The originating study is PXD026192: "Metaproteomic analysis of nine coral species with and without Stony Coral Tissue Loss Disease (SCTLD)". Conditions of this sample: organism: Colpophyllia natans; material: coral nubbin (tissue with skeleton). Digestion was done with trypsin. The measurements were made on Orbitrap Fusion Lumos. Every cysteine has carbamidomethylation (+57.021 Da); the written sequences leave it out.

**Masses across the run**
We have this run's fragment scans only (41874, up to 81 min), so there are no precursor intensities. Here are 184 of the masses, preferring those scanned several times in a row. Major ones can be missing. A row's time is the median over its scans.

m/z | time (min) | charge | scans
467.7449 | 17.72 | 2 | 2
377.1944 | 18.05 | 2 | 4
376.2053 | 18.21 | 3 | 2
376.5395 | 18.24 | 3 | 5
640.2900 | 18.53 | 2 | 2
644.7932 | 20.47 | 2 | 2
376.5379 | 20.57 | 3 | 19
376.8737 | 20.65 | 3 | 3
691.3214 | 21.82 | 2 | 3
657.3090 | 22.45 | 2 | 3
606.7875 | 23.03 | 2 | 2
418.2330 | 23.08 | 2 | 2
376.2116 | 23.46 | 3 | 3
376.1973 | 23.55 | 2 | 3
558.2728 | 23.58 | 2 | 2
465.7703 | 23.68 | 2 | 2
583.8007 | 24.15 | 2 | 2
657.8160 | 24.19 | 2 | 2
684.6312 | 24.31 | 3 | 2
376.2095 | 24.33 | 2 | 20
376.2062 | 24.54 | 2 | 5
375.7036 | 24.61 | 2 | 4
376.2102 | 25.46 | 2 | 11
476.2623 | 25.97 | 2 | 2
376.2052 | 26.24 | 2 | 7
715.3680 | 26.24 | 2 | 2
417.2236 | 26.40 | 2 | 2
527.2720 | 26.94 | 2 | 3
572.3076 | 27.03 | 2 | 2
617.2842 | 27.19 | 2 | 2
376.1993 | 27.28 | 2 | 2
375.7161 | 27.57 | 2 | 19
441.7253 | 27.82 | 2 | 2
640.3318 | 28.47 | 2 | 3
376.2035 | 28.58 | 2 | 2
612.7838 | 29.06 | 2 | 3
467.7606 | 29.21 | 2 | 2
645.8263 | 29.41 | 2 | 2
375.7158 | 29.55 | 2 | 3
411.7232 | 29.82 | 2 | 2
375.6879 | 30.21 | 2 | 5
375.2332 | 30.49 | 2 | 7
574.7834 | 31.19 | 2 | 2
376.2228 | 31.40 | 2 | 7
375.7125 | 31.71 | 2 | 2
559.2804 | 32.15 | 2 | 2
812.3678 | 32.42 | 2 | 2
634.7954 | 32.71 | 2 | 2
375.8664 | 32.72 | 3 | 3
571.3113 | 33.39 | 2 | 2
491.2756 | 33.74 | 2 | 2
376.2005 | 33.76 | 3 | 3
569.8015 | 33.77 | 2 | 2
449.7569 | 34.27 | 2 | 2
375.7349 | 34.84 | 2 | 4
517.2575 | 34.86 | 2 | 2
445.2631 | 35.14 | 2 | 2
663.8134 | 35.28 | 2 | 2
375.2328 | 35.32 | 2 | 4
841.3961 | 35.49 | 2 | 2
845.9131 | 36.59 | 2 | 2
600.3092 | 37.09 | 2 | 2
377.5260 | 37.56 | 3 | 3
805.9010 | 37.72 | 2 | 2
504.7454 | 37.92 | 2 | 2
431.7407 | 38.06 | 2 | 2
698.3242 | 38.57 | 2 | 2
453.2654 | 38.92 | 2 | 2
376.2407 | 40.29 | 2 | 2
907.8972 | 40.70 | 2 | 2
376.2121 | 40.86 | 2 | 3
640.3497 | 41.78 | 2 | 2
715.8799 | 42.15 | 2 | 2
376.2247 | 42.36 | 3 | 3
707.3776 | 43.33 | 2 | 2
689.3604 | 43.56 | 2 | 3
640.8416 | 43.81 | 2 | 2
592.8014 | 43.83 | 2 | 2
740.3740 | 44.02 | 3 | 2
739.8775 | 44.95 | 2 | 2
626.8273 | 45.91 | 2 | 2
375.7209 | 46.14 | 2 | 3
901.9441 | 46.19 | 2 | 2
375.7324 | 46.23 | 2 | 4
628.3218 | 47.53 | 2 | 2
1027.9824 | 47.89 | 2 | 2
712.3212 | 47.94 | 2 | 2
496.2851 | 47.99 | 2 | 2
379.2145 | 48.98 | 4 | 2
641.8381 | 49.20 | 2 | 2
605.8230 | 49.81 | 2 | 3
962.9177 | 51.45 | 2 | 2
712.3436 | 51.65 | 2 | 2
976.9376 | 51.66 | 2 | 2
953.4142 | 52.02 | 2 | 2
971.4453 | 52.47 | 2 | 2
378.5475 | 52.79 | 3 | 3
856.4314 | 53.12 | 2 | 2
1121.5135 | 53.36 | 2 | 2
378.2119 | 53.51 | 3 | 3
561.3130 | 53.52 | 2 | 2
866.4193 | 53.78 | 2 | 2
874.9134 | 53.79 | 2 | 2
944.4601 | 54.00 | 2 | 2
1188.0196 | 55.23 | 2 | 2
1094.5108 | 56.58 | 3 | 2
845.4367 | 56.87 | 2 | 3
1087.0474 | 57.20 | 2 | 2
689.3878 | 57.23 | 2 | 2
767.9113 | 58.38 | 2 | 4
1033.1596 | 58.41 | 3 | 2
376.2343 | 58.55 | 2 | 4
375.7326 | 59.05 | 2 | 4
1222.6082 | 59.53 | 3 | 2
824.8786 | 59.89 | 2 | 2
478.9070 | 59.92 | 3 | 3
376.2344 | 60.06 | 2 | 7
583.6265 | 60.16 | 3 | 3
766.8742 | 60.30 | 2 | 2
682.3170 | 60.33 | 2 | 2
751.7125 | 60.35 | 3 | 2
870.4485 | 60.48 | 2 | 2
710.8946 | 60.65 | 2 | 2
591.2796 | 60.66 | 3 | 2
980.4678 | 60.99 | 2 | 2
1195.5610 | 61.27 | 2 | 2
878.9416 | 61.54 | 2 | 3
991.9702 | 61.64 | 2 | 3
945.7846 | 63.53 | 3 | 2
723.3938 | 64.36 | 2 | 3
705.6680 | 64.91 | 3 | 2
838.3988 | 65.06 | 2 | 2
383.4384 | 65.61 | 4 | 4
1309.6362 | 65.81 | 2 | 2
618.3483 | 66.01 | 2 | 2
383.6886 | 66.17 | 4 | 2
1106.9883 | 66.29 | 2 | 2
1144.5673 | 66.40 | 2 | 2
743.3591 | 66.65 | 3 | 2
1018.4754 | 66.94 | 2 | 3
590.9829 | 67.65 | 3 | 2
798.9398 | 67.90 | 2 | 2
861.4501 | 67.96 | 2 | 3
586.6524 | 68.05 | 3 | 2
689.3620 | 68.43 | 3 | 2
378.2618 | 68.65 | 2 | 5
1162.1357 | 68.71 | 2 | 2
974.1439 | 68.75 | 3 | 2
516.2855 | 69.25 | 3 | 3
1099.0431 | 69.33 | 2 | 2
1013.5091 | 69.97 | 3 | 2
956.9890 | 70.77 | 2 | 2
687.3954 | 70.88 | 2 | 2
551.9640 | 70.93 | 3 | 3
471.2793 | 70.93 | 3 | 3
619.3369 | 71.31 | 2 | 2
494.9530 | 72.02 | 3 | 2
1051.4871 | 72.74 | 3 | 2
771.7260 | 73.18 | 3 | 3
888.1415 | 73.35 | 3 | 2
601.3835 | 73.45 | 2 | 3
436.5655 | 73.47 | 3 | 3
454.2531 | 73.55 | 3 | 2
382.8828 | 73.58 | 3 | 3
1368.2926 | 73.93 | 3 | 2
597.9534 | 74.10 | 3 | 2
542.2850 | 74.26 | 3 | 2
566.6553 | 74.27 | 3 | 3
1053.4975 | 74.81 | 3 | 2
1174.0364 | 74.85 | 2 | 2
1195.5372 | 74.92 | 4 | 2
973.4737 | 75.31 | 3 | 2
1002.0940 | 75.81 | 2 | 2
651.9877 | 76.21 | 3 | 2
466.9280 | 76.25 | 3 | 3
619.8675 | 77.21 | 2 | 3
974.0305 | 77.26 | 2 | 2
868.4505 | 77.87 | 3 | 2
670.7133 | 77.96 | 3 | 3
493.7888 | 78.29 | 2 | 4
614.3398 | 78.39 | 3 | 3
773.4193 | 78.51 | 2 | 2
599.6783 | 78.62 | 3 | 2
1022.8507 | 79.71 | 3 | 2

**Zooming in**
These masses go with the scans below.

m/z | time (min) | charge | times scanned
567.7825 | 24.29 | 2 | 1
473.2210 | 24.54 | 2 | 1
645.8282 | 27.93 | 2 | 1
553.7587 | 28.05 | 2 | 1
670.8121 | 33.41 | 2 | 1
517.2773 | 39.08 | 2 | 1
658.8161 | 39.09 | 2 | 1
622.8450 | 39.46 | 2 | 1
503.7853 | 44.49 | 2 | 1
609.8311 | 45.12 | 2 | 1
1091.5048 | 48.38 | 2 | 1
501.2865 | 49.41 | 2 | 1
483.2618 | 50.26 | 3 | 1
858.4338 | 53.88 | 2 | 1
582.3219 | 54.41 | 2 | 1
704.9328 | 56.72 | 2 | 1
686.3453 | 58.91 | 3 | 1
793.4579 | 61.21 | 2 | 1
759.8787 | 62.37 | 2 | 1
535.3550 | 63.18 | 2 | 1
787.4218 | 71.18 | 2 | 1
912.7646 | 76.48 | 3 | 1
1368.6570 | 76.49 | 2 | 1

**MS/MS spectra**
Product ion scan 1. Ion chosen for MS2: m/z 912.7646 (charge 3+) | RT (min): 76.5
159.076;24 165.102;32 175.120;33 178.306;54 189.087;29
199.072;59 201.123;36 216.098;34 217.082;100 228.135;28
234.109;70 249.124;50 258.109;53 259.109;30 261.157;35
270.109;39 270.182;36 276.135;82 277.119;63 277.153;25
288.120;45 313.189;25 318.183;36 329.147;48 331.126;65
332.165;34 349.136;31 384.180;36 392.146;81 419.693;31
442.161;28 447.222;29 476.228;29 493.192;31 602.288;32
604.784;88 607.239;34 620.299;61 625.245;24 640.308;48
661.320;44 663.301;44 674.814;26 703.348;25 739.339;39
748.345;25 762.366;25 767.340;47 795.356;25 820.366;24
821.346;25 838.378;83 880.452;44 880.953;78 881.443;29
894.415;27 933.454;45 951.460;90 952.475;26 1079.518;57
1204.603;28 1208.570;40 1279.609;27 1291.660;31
Ranked matches:
1. FQSSAVM[Oxidation]ALQEASEAYLVGLFEDTN | 99%
Assigned peaks: 217.08 (y2-17), 951.46 (b9), 838.38 (b8), 276.14 (b2), 392.15 (FED internal), 234.11 (y2), 331.13 (y3-18), 620.30 (b6), 1079.52 (b10), 329.15 (QEA internal), 767.34 (b7), 288.12 (EAS internal), 933.45 (b9-18), 1208.57 (b11), 270.11 (EAS-18 internal), 318.18 (GLF internal), 270.18 (LVG internal), 332.17 (M[Oxidation]AL internal), 216.10 (y2-18), 607.24 (y5-18), 602.29 (b6-18), 493.19 (FEDT internal), 349.14 (y3), 259.11 (b2-17), 447.22 (GLFE internal), 1279.61 (b12), 894.42 (y8), 795.36 (y7), 313.19 (ALQ internal), 821.35 (b8-17), 820.37 (b8-18), 625.25 (y5)

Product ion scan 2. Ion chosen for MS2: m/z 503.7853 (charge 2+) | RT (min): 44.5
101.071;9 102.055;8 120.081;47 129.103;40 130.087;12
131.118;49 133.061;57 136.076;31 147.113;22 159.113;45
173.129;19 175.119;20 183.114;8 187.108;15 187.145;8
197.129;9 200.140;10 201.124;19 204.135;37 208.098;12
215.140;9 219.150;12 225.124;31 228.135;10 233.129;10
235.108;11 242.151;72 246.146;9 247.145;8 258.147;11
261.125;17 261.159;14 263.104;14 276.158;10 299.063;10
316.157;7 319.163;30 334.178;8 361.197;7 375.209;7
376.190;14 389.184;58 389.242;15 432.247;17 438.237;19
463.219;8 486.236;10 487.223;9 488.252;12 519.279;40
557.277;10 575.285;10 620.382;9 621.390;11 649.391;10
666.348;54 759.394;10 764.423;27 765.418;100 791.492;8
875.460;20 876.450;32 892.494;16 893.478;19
Ranked matches:
1. LQVFSLDGK | 99%
Assigned peaks: 765.42 (y7), 242.15 (b2), 666.35 (y6), 120.08 (Imm-F), 129.10 (y1-18), 519.28 (y5), 204.14 (y2), 876.45 (y8-17), 225.12 (b2-17), 319.16 (y3), 147.11 (y1), 875.46 (y8-18), 438.24 (y8-18(2+)), 201.12 (SL internal), 893.48 (y8), 173.13 (SL-28 internal), 432.25 (y4), 187.11 (y2-17), 130.09 (y1-17), 219.15 (VF-28 internal), 235.11 (FS internal), 200.14 (QV-28 internal), 228.14 (QV internal), 101.07 (Imm-Q), 463.22 (FSLD internal), 247.15 (VF internal), 334.18 (VFS internal), 183.11 (SL-18 internal)

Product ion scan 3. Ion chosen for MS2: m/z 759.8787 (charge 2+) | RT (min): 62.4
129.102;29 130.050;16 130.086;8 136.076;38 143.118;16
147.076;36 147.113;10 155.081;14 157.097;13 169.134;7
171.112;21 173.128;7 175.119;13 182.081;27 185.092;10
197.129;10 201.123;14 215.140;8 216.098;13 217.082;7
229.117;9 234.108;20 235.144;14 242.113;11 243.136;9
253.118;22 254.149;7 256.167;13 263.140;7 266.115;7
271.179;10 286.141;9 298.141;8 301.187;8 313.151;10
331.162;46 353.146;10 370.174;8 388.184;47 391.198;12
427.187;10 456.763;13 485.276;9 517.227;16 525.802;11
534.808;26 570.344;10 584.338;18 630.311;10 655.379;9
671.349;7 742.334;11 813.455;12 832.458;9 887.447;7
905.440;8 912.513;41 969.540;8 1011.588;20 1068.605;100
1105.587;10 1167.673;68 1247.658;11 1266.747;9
Ranked matches:
1. GAGIDSLGFAIEGPSQ | 99%
Assigned peaks: 388.18 (y4), 331.16 (y3), 147.08 (y1), 234.11 (y2), 517.23 (y5), 130.05 (y1-17), 216.10 (y2-18), 242.11 (GPS internal), 313.15 (y3-18), 630.31 (y6), 286.14 (GID internal), 905.44 (y9), 370.17 (y4-18), 217.08 (y2-17)

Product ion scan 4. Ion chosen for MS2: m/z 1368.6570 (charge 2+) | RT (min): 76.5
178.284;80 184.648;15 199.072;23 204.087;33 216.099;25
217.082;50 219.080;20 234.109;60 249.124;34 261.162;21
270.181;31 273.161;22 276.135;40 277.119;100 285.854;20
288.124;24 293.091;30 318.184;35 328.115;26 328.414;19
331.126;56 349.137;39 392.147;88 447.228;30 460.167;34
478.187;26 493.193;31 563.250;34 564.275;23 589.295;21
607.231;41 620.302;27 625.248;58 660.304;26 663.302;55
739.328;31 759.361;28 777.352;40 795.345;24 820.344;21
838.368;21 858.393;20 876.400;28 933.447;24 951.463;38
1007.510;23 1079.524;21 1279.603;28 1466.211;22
The same neutral mass as scan 1, in a different charge state and at about the same time. Shared peaks include that scan's b2, b6, b9, b10, b12, y2, y3 and y5.
Ranked matches:
1. FQSSAVM[Oxidation]ALQEASEAYLVGLFEDTN | 90%
Assigned peaks: 277.12 (FE internal), 392.15 (FED internal), 234.11 (y2), 625.25 (y5), 331.13 (y3-18), 217.08 (y2-17), 276.14 (b2), 777.35 (y7-18), 349.14 (y3), 951.46 (b9), 318.18 (GLF internal), 460.17 (y4-18), 249.12 (FE-28 internal), 270.18 (LVG internal), 493.19 (FEDT internal), 447.23 (GLFE internal), 1279.60 (b12), 620.30 (b6), 216.10 (y2-18), 933.45 (b9-18), 1007.51 (y9), 261.16 (LF internal), 1079.52 (b10), 219.08 (M[Oxidation]A internal)

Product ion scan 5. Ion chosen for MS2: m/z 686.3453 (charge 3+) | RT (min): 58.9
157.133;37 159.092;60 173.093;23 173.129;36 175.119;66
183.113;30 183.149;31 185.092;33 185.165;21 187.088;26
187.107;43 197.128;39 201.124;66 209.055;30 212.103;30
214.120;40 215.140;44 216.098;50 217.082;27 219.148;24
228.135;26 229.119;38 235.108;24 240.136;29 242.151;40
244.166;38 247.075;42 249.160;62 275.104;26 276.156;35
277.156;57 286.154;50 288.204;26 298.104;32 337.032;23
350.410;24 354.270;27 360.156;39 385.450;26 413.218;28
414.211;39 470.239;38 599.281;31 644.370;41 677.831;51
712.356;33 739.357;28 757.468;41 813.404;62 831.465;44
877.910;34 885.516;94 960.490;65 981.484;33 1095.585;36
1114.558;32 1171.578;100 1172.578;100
Ranked matches:
1. VWQLGSNTPNFTLEGHEK | 99%
Assigned peaks: 1172.58 (y10 isotope), 1171.58 (y10), 960.49 (y8), 813.40 (y7), 159.09 (Imm-W), 286.15 (b2), 414.21 (b3), 470.24 (y4), 276.16 (y2), 877.91 (y16-17(2+)), 712.36 (y6), 599.28 (y5), 413.22 (y3)

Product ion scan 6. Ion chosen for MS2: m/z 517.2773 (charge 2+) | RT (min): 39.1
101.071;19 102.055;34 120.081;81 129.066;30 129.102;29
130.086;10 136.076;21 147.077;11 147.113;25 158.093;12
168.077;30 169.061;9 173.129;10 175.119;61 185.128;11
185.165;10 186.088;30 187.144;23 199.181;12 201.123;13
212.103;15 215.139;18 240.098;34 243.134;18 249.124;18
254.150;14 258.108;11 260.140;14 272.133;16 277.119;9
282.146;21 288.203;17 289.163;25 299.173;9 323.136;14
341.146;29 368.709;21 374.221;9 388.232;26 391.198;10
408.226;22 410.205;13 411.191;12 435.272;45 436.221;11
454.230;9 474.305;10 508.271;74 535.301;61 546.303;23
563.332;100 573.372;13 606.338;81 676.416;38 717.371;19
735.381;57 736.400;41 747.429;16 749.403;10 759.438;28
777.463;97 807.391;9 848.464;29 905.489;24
Ranked matches:
1. QGLEAFVNR | 99%
Assigned peaks: 120.08 (Imm-F), 606.34 (y5), 508.27 (precursor-18(2+)), 535.30 (y4), 175.12 (y1), 735.38 (y6), 102.06 (Imm-E), 186.09 (b2), 168.08 (b2-18), 848.46 (y7), 388.23 (y3), 289.16 (y2), 905.49 (y8), 282.15 (b3-17), 717.37 (y6-18), 101.07 (a1), 215.14 (LE-28 internal), 243.13 (LE internal), 272.13 (y2-17), 410.21 (b4-18), 158.09 (a2), 411.19 (b4-17), 169.06 (b2-17), 299.17 (b3)

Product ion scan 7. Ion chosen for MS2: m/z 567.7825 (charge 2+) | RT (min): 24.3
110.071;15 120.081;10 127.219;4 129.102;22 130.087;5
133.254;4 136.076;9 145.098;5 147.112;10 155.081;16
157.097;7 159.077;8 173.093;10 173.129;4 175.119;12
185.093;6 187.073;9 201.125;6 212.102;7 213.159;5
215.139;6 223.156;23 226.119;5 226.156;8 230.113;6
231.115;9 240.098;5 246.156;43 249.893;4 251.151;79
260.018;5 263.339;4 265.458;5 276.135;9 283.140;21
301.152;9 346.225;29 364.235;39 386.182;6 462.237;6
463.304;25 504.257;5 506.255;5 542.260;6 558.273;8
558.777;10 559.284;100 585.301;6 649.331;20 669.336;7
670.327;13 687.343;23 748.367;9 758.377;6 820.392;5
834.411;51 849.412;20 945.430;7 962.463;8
Ranked matches:
1. ATQFQPTDAR | 99%
Assigned peaks: 559.28 (y5), 834.41 (y7), 246.16 (y2), 687.34 (y6), 283.14 (b3-18), 155.08 (b2-18), 175.12 (y1), 173.09 (b2), 558.78 (precursor-18(2+)), 120.08 (Imm-F), 276.14 (QF internal), 301.15 (b3), 187.07 (DA internal), 962.46 (y8), 558.27 (b5-18), 159.08 (DA-28 internal), 669.34 (y6-18), 212.10 (TQ-18 internal), 542.26 (y5-17), 230.11 (TQ internal), 145.10 (a2), 226.12 (QP internal)

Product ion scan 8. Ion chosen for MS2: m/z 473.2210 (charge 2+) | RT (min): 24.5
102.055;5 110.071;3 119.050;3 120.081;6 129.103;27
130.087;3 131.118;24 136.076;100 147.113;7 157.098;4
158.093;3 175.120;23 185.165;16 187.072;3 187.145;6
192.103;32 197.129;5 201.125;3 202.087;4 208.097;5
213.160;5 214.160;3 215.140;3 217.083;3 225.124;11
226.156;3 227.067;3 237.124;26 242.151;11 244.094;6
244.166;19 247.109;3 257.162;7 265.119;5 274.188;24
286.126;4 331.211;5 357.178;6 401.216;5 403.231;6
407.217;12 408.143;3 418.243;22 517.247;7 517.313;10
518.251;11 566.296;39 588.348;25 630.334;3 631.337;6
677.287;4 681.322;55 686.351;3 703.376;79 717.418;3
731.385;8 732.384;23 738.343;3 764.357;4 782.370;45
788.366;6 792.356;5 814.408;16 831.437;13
Ranked matches:
1. YTDYEVR | 99%
Assigned peaks: 136.08 (Imm-Y), 681.32 (y5), 782.37 (y6), 566.30 (y4), 237.12 (a2), 274.19 (y2), 175.12 (y1), 257.16 (y2-17), 403.23 (y3), 265.12 (b2), 102.06 (Imm-E), 764.36 (y6-18), 158.09 (y1-17), 247.11 (b2-18), 408.14 (DYE internal), 217.08 (TD internal)

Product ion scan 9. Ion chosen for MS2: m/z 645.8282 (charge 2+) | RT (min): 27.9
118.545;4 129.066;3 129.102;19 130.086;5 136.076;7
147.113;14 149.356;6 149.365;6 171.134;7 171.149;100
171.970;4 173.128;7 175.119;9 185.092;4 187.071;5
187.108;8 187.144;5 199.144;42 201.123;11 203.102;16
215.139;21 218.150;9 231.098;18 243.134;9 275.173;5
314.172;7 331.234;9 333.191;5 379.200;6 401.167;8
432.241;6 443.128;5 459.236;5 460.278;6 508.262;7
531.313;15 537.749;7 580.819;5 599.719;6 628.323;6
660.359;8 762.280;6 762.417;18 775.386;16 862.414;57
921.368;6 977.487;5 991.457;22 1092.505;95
Ranked matches:
1. VVTESDEAELAK | 99%
Assigned peaks: 171.15 (a2), 1092.51 (y10), 862.41 (y8), 199.14 (b2), 991.46 (y9), 215.14 (EL-28 internal), 129.10 (y1-18), 231.10 (TE internal), 775.39 (y7), 203.10 (TE-28 internal), 531.31 (y5), 147.11 (y1), 201.12 (y2-17), 331.23 (y3), 218.15 (y2), 243.13 (EL internal), 660.36 (y6), 314.17 (AEL internal), 537.75 (y10-18(2+)), 460.28 (y4), 130.09 (y1-17)

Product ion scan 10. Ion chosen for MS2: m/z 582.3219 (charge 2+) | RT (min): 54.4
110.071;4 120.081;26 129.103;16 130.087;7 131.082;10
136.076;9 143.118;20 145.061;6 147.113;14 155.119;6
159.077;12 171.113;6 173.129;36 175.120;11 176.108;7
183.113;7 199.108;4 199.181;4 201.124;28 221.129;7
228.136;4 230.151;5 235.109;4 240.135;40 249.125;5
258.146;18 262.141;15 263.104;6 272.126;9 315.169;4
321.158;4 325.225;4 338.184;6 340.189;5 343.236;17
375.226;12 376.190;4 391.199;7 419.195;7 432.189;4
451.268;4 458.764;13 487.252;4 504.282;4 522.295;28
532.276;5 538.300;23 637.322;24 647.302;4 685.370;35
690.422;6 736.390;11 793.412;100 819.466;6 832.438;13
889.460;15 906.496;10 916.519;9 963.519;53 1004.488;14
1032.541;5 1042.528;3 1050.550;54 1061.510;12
Ranked matches:
1. LSGIGVDFLDK | 99%
Assigned peaks: 793.41 (y7), 1050.55 (y10), 963.52 (y9), 240.14 (b3-18), 173.13 (a2), 201.12 (b2), 522.30 (y4), 120.08 (Imm-F), 637.32 (y5), 143.12 (GI-28 internal), 258.15 (b3), 129.10 (y1-18), 262.14 (y2), 147.11 (y1), 375.23 (y3), 736.39 (y6), 906.50 (y8), 272.13 (GVD internal), 183.11 (b2-18), 419.20 (GVDF internal), 130.09 (y1-17), 171.11 (GI internal), 145.06 (SG internal), 263.10 (DF internal), 1032.54 (y10-18), 230.15 (a3), 235.11 (DF-28 internal), 376.19 (DFL internal), 315.17 (SGIG internal), 228.14 (GIG internal), 504.28 (y4-18)

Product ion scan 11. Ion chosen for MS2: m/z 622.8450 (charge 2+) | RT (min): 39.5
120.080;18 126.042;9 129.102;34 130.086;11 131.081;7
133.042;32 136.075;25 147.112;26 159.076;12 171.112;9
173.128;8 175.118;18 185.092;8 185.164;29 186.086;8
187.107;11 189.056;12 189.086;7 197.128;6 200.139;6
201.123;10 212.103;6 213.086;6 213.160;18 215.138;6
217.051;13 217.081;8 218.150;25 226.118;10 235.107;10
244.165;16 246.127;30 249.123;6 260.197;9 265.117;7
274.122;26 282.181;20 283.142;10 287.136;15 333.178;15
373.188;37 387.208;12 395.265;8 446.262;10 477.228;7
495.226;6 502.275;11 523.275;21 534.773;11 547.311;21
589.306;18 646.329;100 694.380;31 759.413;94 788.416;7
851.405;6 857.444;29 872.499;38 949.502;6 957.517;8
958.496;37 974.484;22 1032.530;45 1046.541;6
Ranked matches:
1. VLCILGSGAQAR | 99%
Assigned peaks: 646.33 (y7), 759.41 (y8), 1032.53 (y10), 872.50 (y9), 373.19 (b3), 133.04 (Imm-C(cam)), 185.16 (a2), 175.12 (y1), 589.31 (y6), 213.16 (b2), 387.21 (LCI internal), 502.28 (y5)

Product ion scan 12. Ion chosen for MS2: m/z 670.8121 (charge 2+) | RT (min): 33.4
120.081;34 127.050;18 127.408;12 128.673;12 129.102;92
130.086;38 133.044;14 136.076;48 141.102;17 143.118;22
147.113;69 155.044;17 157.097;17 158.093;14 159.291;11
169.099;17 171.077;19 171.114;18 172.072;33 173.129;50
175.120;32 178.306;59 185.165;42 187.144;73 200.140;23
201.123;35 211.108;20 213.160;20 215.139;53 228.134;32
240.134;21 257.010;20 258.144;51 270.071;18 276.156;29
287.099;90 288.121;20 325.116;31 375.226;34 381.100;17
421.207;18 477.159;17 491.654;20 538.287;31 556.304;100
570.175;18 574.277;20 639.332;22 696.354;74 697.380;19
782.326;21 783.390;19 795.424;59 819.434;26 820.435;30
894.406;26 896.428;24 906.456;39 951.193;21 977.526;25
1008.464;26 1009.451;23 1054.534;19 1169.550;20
Ranked matches:
1. GNDMQVGTYVEK | 99%
Assigned peaks: 129.10 (y1-18), 287.10 (b3), 696.35 (y6), 147.11 (y1), 795.42 (y7), 258.14 (y2-18), 136.08 (Imm-Y), 906.46 (y8-17), 130.09 (y1-17), 375.23 (y3), 172.07 (b2), 538.29 (y4), 276.16 (y2), 639.33 (y5), 1169.55 (y10), 1054.53 (y9), 421.21 (VGTY internal), 270.07 (b3-17), 155.04 (b2-17)

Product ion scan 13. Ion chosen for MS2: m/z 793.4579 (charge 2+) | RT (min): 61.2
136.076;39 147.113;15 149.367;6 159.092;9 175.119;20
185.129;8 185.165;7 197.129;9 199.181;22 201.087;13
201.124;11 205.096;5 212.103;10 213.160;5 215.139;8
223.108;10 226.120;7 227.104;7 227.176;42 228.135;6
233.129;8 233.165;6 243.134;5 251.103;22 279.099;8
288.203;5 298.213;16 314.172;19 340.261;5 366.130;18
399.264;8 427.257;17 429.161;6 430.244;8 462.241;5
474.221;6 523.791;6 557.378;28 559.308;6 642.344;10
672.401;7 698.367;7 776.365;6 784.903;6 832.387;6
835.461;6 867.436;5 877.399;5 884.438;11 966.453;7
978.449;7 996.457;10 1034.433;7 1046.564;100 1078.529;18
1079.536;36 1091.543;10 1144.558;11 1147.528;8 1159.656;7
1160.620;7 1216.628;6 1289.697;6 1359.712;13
Ranked matches:
1. LLAEIPNYDGLIVR | 99%
Assigned peaks: 1046.56 (y9), 227.18 (b2), 136.08 (Imm-Y), 557.38 (y5), 251.10 (YD-28 internal), 199.18 (a2), 175.12 (y1), 314.17 (LAE internal), 427.26 (b4), 298.21 (b3), 201.09 (AE internal), 1359.71 (y12), 212.10 (PN internal), 215.14 (EI-28 internal), 185.13 (LA internal), 279.10 (YD internal), 672.40 (y6), 1159.66 (y10), 185.17 (IV-28 internal), 835.46 (y7), 523.79 (y9(2+)), 213.16 (IV internal), 243.13 (EI internal)

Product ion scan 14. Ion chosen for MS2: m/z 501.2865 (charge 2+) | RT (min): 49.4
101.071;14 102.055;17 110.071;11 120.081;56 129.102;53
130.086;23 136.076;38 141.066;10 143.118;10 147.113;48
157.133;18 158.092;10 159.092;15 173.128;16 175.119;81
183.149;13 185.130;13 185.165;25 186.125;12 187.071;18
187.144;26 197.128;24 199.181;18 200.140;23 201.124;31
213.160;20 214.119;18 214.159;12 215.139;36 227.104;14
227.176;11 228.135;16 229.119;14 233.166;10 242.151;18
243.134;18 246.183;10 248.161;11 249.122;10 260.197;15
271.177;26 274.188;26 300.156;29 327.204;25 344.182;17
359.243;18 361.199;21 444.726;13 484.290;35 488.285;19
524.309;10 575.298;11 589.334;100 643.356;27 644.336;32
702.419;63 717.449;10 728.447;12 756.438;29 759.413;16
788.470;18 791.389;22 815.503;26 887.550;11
Ranked matches:
1. ADLLTEALR | 99%
Assigned peaks: 589.33 (y5), 175.12 (y1), 702.42 (y6), 300.16 (b3), 815.50 (y7), 271.18 (y2-17), 488.29 (y4), 187.07 (b2), 359.24 (y3), 102.06 (Imm-E), 344.18 (LTE internal), 158.09 (y1-17)

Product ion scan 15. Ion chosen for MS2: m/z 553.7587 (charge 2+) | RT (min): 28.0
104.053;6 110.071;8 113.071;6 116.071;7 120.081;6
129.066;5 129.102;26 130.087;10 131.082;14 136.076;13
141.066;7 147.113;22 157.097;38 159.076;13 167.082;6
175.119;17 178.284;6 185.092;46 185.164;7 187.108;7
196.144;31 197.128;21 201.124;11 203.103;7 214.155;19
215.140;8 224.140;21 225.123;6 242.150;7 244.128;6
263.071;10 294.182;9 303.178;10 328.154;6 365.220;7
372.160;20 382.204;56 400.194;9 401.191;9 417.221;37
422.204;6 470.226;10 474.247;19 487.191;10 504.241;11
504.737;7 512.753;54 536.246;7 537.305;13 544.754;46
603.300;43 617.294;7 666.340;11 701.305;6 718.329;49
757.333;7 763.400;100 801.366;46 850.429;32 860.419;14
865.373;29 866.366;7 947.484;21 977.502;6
Ranked matches:
1. QLM[Oxidation]DWNQR | 99%
Assigned peaks: 718.33 (y5), 544.75 (precursor-18(2+)), 801.37 (y6-64), 603.30 (y4), 417.22 (y3), 224.14 (b2-18), 372.16 (b3-17), 214.16 (a2), 175.12 (y1), 303.18 (y2), 487.19 (b4-17), 400.19 (y3-17), 242.15 (b2), 701.31 (y5-17), 225.12 (b2-17), 104.05 (Imm-M)

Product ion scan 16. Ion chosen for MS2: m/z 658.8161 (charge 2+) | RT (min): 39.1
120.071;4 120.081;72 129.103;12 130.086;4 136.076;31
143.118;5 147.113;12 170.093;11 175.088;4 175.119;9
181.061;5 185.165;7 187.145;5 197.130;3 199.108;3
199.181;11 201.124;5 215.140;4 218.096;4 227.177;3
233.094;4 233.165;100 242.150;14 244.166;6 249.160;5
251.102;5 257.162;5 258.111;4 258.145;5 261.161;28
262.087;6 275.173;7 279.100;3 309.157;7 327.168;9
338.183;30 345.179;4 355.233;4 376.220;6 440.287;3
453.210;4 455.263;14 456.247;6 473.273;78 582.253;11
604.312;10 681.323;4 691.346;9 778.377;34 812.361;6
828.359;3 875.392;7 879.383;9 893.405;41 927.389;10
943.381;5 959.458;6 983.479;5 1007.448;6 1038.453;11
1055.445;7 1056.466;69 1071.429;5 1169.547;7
Ranked matches:
1. FLYDSSMPTQK | 99%
Assigned peaks: 233.17 (a2), 473.27 (y4), 120.08 (Imm-F), 1056.47 (y9), 893.41 (y8), 778.38 (y7), 136.08 (Imm-Y), 261.16 (b2), 455.26 (y4-18), 129.10 (y1-18), 147.11 (y1), 1038.45 (y9-18), 604.31 (y5), 327.17 (PTQ internal), 691.35 (y6), 875.39 (y8-18), 275.17 (y2), 309.16 (PTQ-18 internal), 1169.55 (y10), 376.22 (y3), 456.25 (y4-17), 251.10 (YD-28 internal), 258.15 (y2-17), 257.16 (y2-18), 130.09 (y1-17), 279.10 (YD internal), 199.11 (PT internal)

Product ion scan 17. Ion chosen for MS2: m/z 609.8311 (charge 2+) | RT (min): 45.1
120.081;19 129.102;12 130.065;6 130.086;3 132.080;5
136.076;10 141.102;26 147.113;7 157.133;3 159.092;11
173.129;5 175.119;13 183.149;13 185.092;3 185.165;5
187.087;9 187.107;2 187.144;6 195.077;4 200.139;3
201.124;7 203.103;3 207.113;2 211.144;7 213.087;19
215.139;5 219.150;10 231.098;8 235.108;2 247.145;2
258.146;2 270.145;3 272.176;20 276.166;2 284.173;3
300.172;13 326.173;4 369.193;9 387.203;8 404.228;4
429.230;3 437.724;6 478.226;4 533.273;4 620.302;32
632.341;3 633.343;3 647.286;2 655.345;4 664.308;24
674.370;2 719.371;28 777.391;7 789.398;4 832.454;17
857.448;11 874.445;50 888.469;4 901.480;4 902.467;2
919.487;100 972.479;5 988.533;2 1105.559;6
Ranked matches:
1. LWSLVSEQTR | 99%
Assigned peaks: 919.49 (y8), 620.30 (y5), 719.37 (y6), 272.18 (a2), 832.45 (y7), 300.17 (b2), 175.12 (y1), 159.09 (Imm-W), 369.19 (b3-18), 387.20 (b3), 201.12 (SL internal), 1105.56 (y9), 173.13 (SL-28 internal), 404.23 (y3), 533.27 (y4), 901.48 (y8-18), 187.11 (VS internal), 902.47 (y8-17), 276.17 (y2)

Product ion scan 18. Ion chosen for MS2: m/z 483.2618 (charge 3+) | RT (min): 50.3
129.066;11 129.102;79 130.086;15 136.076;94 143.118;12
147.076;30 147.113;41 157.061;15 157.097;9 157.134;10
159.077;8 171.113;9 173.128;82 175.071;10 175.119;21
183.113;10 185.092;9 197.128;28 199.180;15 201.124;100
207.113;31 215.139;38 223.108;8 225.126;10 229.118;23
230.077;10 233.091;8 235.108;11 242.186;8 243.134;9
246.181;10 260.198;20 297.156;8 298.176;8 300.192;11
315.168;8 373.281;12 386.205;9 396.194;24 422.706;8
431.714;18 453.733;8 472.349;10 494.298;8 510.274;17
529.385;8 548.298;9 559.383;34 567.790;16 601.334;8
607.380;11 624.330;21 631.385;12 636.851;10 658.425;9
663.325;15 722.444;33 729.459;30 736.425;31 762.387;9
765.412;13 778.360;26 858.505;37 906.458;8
Ranked matches:
1. SIIDLKDDDKTGK | 99%
Assigned peaks: 201.12 (b2), 173.13 (a2), 129.10 (y1-18), 147.11 (y1), 778.36 (y7), 624.33 (y11(2+)), 510.27 (y9(2+)), 567.79 (y10(2+)), 663.33 (y6), 130.09 (y1-17), 183.11 (b2-18), 548.30 (y5), 906.46 (y8), 453.73 (y8(2+))

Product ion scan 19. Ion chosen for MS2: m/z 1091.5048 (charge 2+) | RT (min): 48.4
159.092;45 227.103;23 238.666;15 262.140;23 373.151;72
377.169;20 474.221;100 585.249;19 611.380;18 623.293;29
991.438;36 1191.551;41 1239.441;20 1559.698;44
Ranked matches:
1. GEWIHPEIDNPEYQPDDK | 90%
Assigned peaks: 474.22 (y4), 373.15 (b3), 159.09 (Imm-W), 1559.70 (y13), 1191.55 (b10), 991.44 (y8), 623.29 (b5), 262.14 (y2), 227.10 (PE internal), 377.17 (y3), 585.25 (y5-17)

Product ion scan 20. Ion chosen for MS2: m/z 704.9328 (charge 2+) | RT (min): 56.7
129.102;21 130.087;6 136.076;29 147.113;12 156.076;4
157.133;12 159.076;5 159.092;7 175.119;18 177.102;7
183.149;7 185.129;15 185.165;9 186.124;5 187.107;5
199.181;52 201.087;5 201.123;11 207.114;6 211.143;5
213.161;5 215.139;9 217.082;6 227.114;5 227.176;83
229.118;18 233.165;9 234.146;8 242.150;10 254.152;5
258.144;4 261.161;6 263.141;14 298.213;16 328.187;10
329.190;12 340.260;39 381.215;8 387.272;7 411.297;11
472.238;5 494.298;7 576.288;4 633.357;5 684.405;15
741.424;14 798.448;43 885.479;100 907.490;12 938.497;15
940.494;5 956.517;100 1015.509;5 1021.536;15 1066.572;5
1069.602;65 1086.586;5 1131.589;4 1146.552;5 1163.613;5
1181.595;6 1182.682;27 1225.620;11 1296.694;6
Ranked matches:
1. LIILASGGPAELVR | 99%
Assigned peaks: 885.48 (y9), 956.52 (y10), 227.18 (b2), 1069.60 (y11), 199.18 (a2), 798.45 (y8), 340.26 (b3), 1182.68 (y12), 175.12 (y1), 298.21 (ILA internal), 684.41 (y6), 185.13 (LA internal), 741.42 (y7), 157.13 (LA-28 internal), 411.30 (IILA internal), 185.17 (LV-28 internal), 387.27 (y3), 159.08 (AS internal), 201.09 (AE internal), 213.16 (LV internal)

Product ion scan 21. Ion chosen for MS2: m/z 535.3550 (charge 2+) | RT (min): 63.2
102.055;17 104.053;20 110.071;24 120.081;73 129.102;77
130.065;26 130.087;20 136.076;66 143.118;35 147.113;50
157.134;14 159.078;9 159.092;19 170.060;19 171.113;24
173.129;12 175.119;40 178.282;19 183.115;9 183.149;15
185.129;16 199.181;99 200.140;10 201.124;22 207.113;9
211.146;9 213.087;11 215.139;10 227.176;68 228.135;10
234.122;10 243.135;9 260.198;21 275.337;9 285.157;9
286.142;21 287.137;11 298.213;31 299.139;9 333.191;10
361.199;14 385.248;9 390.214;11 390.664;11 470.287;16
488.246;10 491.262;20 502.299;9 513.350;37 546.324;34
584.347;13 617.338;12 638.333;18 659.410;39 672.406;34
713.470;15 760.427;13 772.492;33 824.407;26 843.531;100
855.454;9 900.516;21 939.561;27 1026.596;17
Ranked matches:
1. LLALLSQALK | 99%
Assigned peaks: 843.53 (y8), 199.18 (a2), 129.10 (y1-18), 227.18 (b2), 147.11 (y1), 659.41 (y6), 546.32 (y5), 772.49 (y7), 298.21 (b3), 260.20 (y2), 130.09 (y1-17), 287.14 (SQA internal), 385.25 (ALLS internal)
Likely interfering peptide: LGNFFSPETVPLRK [z=3] - 171.11 (b2), 285.16 (b3), 513.35 (y4), 713.47 (y6), 939.56 (y8), 1026.60 (y9)

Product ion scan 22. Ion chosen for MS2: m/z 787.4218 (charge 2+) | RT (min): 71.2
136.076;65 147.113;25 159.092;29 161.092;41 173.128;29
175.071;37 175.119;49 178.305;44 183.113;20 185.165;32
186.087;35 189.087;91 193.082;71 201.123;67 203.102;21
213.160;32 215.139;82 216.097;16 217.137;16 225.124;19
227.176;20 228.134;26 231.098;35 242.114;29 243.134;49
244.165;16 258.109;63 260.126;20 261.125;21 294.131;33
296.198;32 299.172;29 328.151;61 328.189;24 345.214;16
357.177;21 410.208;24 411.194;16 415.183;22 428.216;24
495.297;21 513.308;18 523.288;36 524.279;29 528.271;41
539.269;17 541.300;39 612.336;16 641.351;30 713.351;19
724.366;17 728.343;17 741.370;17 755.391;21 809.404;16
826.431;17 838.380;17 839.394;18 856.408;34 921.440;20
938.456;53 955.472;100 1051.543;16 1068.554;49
Ranked matches:
1. ELANIAEDVIIVTSS | 99%
Assigned peaks: 955.47 (b9), 215.14 (a2), 193.08 (y2), 938.46 (b9-17), 243.13 (b2), 1068.55 (b10), 541.30 (b5), 175.07 (y2-18), 523.29 (b5-18), 856.41 (b8), 294.13 (y3), 299.17 (LAN internal), 524.28 (b5-17), 428.22 (b4), 328.19 (DVI internal), 410.21 (b4-18), 415.18 (AEDV internal), 225.12 (b2-18), 513.31 (a5), 741.37 (b7), 411.19 (b4-17), 1051.54 (b10-17), 612.34 (b6)

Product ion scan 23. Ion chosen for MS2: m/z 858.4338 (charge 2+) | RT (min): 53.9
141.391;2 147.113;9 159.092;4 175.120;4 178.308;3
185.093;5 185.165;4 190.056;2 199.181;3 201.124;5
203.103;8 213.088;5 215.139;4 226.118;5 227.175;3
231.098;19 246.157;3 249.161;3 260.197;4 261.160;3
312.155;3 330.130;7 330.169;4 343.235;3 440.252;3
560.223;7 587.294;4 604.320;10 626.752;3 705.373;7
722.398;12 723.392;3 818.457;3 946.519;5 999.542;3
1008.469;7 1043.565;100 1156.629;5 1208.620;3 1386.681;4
Ranked matches:
1. TEVDDIPGALTPFQGR | 99%
Assigned peaks: 1043.57 (y10), 231.10 (b2), 604.32 (y5), 203.10 (a2), 330.13 (VDD internal), 560.22 (b5), 705.37 (y6), 213.09 (b2-18), 226.12 (PGA internal), 1156.63 (y11), 946.52 (y9), 587.29 (y5-17), 330.17 (b3), 215.14 (LT internal), 1386.68 (y13), 175.12 (y1), 312.16 (b3-18), 818.46 (y7), 440.25 (PGALT internal)

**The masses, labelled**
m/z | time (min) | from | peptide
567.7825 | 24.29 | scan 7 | ATQFQPTDAR
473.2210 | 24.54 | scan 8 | YTDYEVR
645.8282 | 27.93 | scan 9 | VVTESDEAELAK
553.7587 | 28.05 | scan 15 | QLM[Oxidation]DWNQR
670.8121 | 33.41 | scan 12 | GNDMQVGTYVEK
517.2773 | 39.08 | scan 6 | QGLEAFVNR
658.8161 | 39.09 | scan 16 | FLYDSSMPTQK
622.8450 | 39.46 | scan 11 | VLCILGSGAQAR
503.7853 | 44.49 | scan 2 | LQVFSLDGK
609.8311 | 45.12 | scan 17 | LWSLVSEQTR
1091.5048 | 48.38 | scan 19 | GEWIHPEIDNPEYQPDDK
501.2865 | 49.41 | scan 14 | ADLLTEALR
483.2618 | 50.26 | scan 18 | SIIDLKDDDKTGK
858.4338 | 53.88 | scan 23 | TEVDDIPGALTPFQGR
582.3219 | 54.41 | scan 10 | LSGIGVDFLDK
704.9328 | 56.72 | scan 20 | LIILASGGPAELVR
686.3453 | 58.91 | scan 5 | VWQLGSNTPNFTLEGHEK
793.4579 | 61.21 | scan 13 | LLAEIPNYDGLIVR
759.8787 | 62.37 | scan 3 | GAGIDSLGFAIEGPSQ
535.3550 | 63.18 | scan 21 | LLALLSQALK
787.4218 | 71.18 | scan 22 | ELANIAEDVIIVTSS
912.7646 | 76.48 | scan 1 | FQSSAVM[Oxidation]ALQEASEAYLVGLFEDTN
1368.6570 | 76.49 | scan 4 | FQSSAVM[Oxidation]ALQEASEAYLVGLFEDTN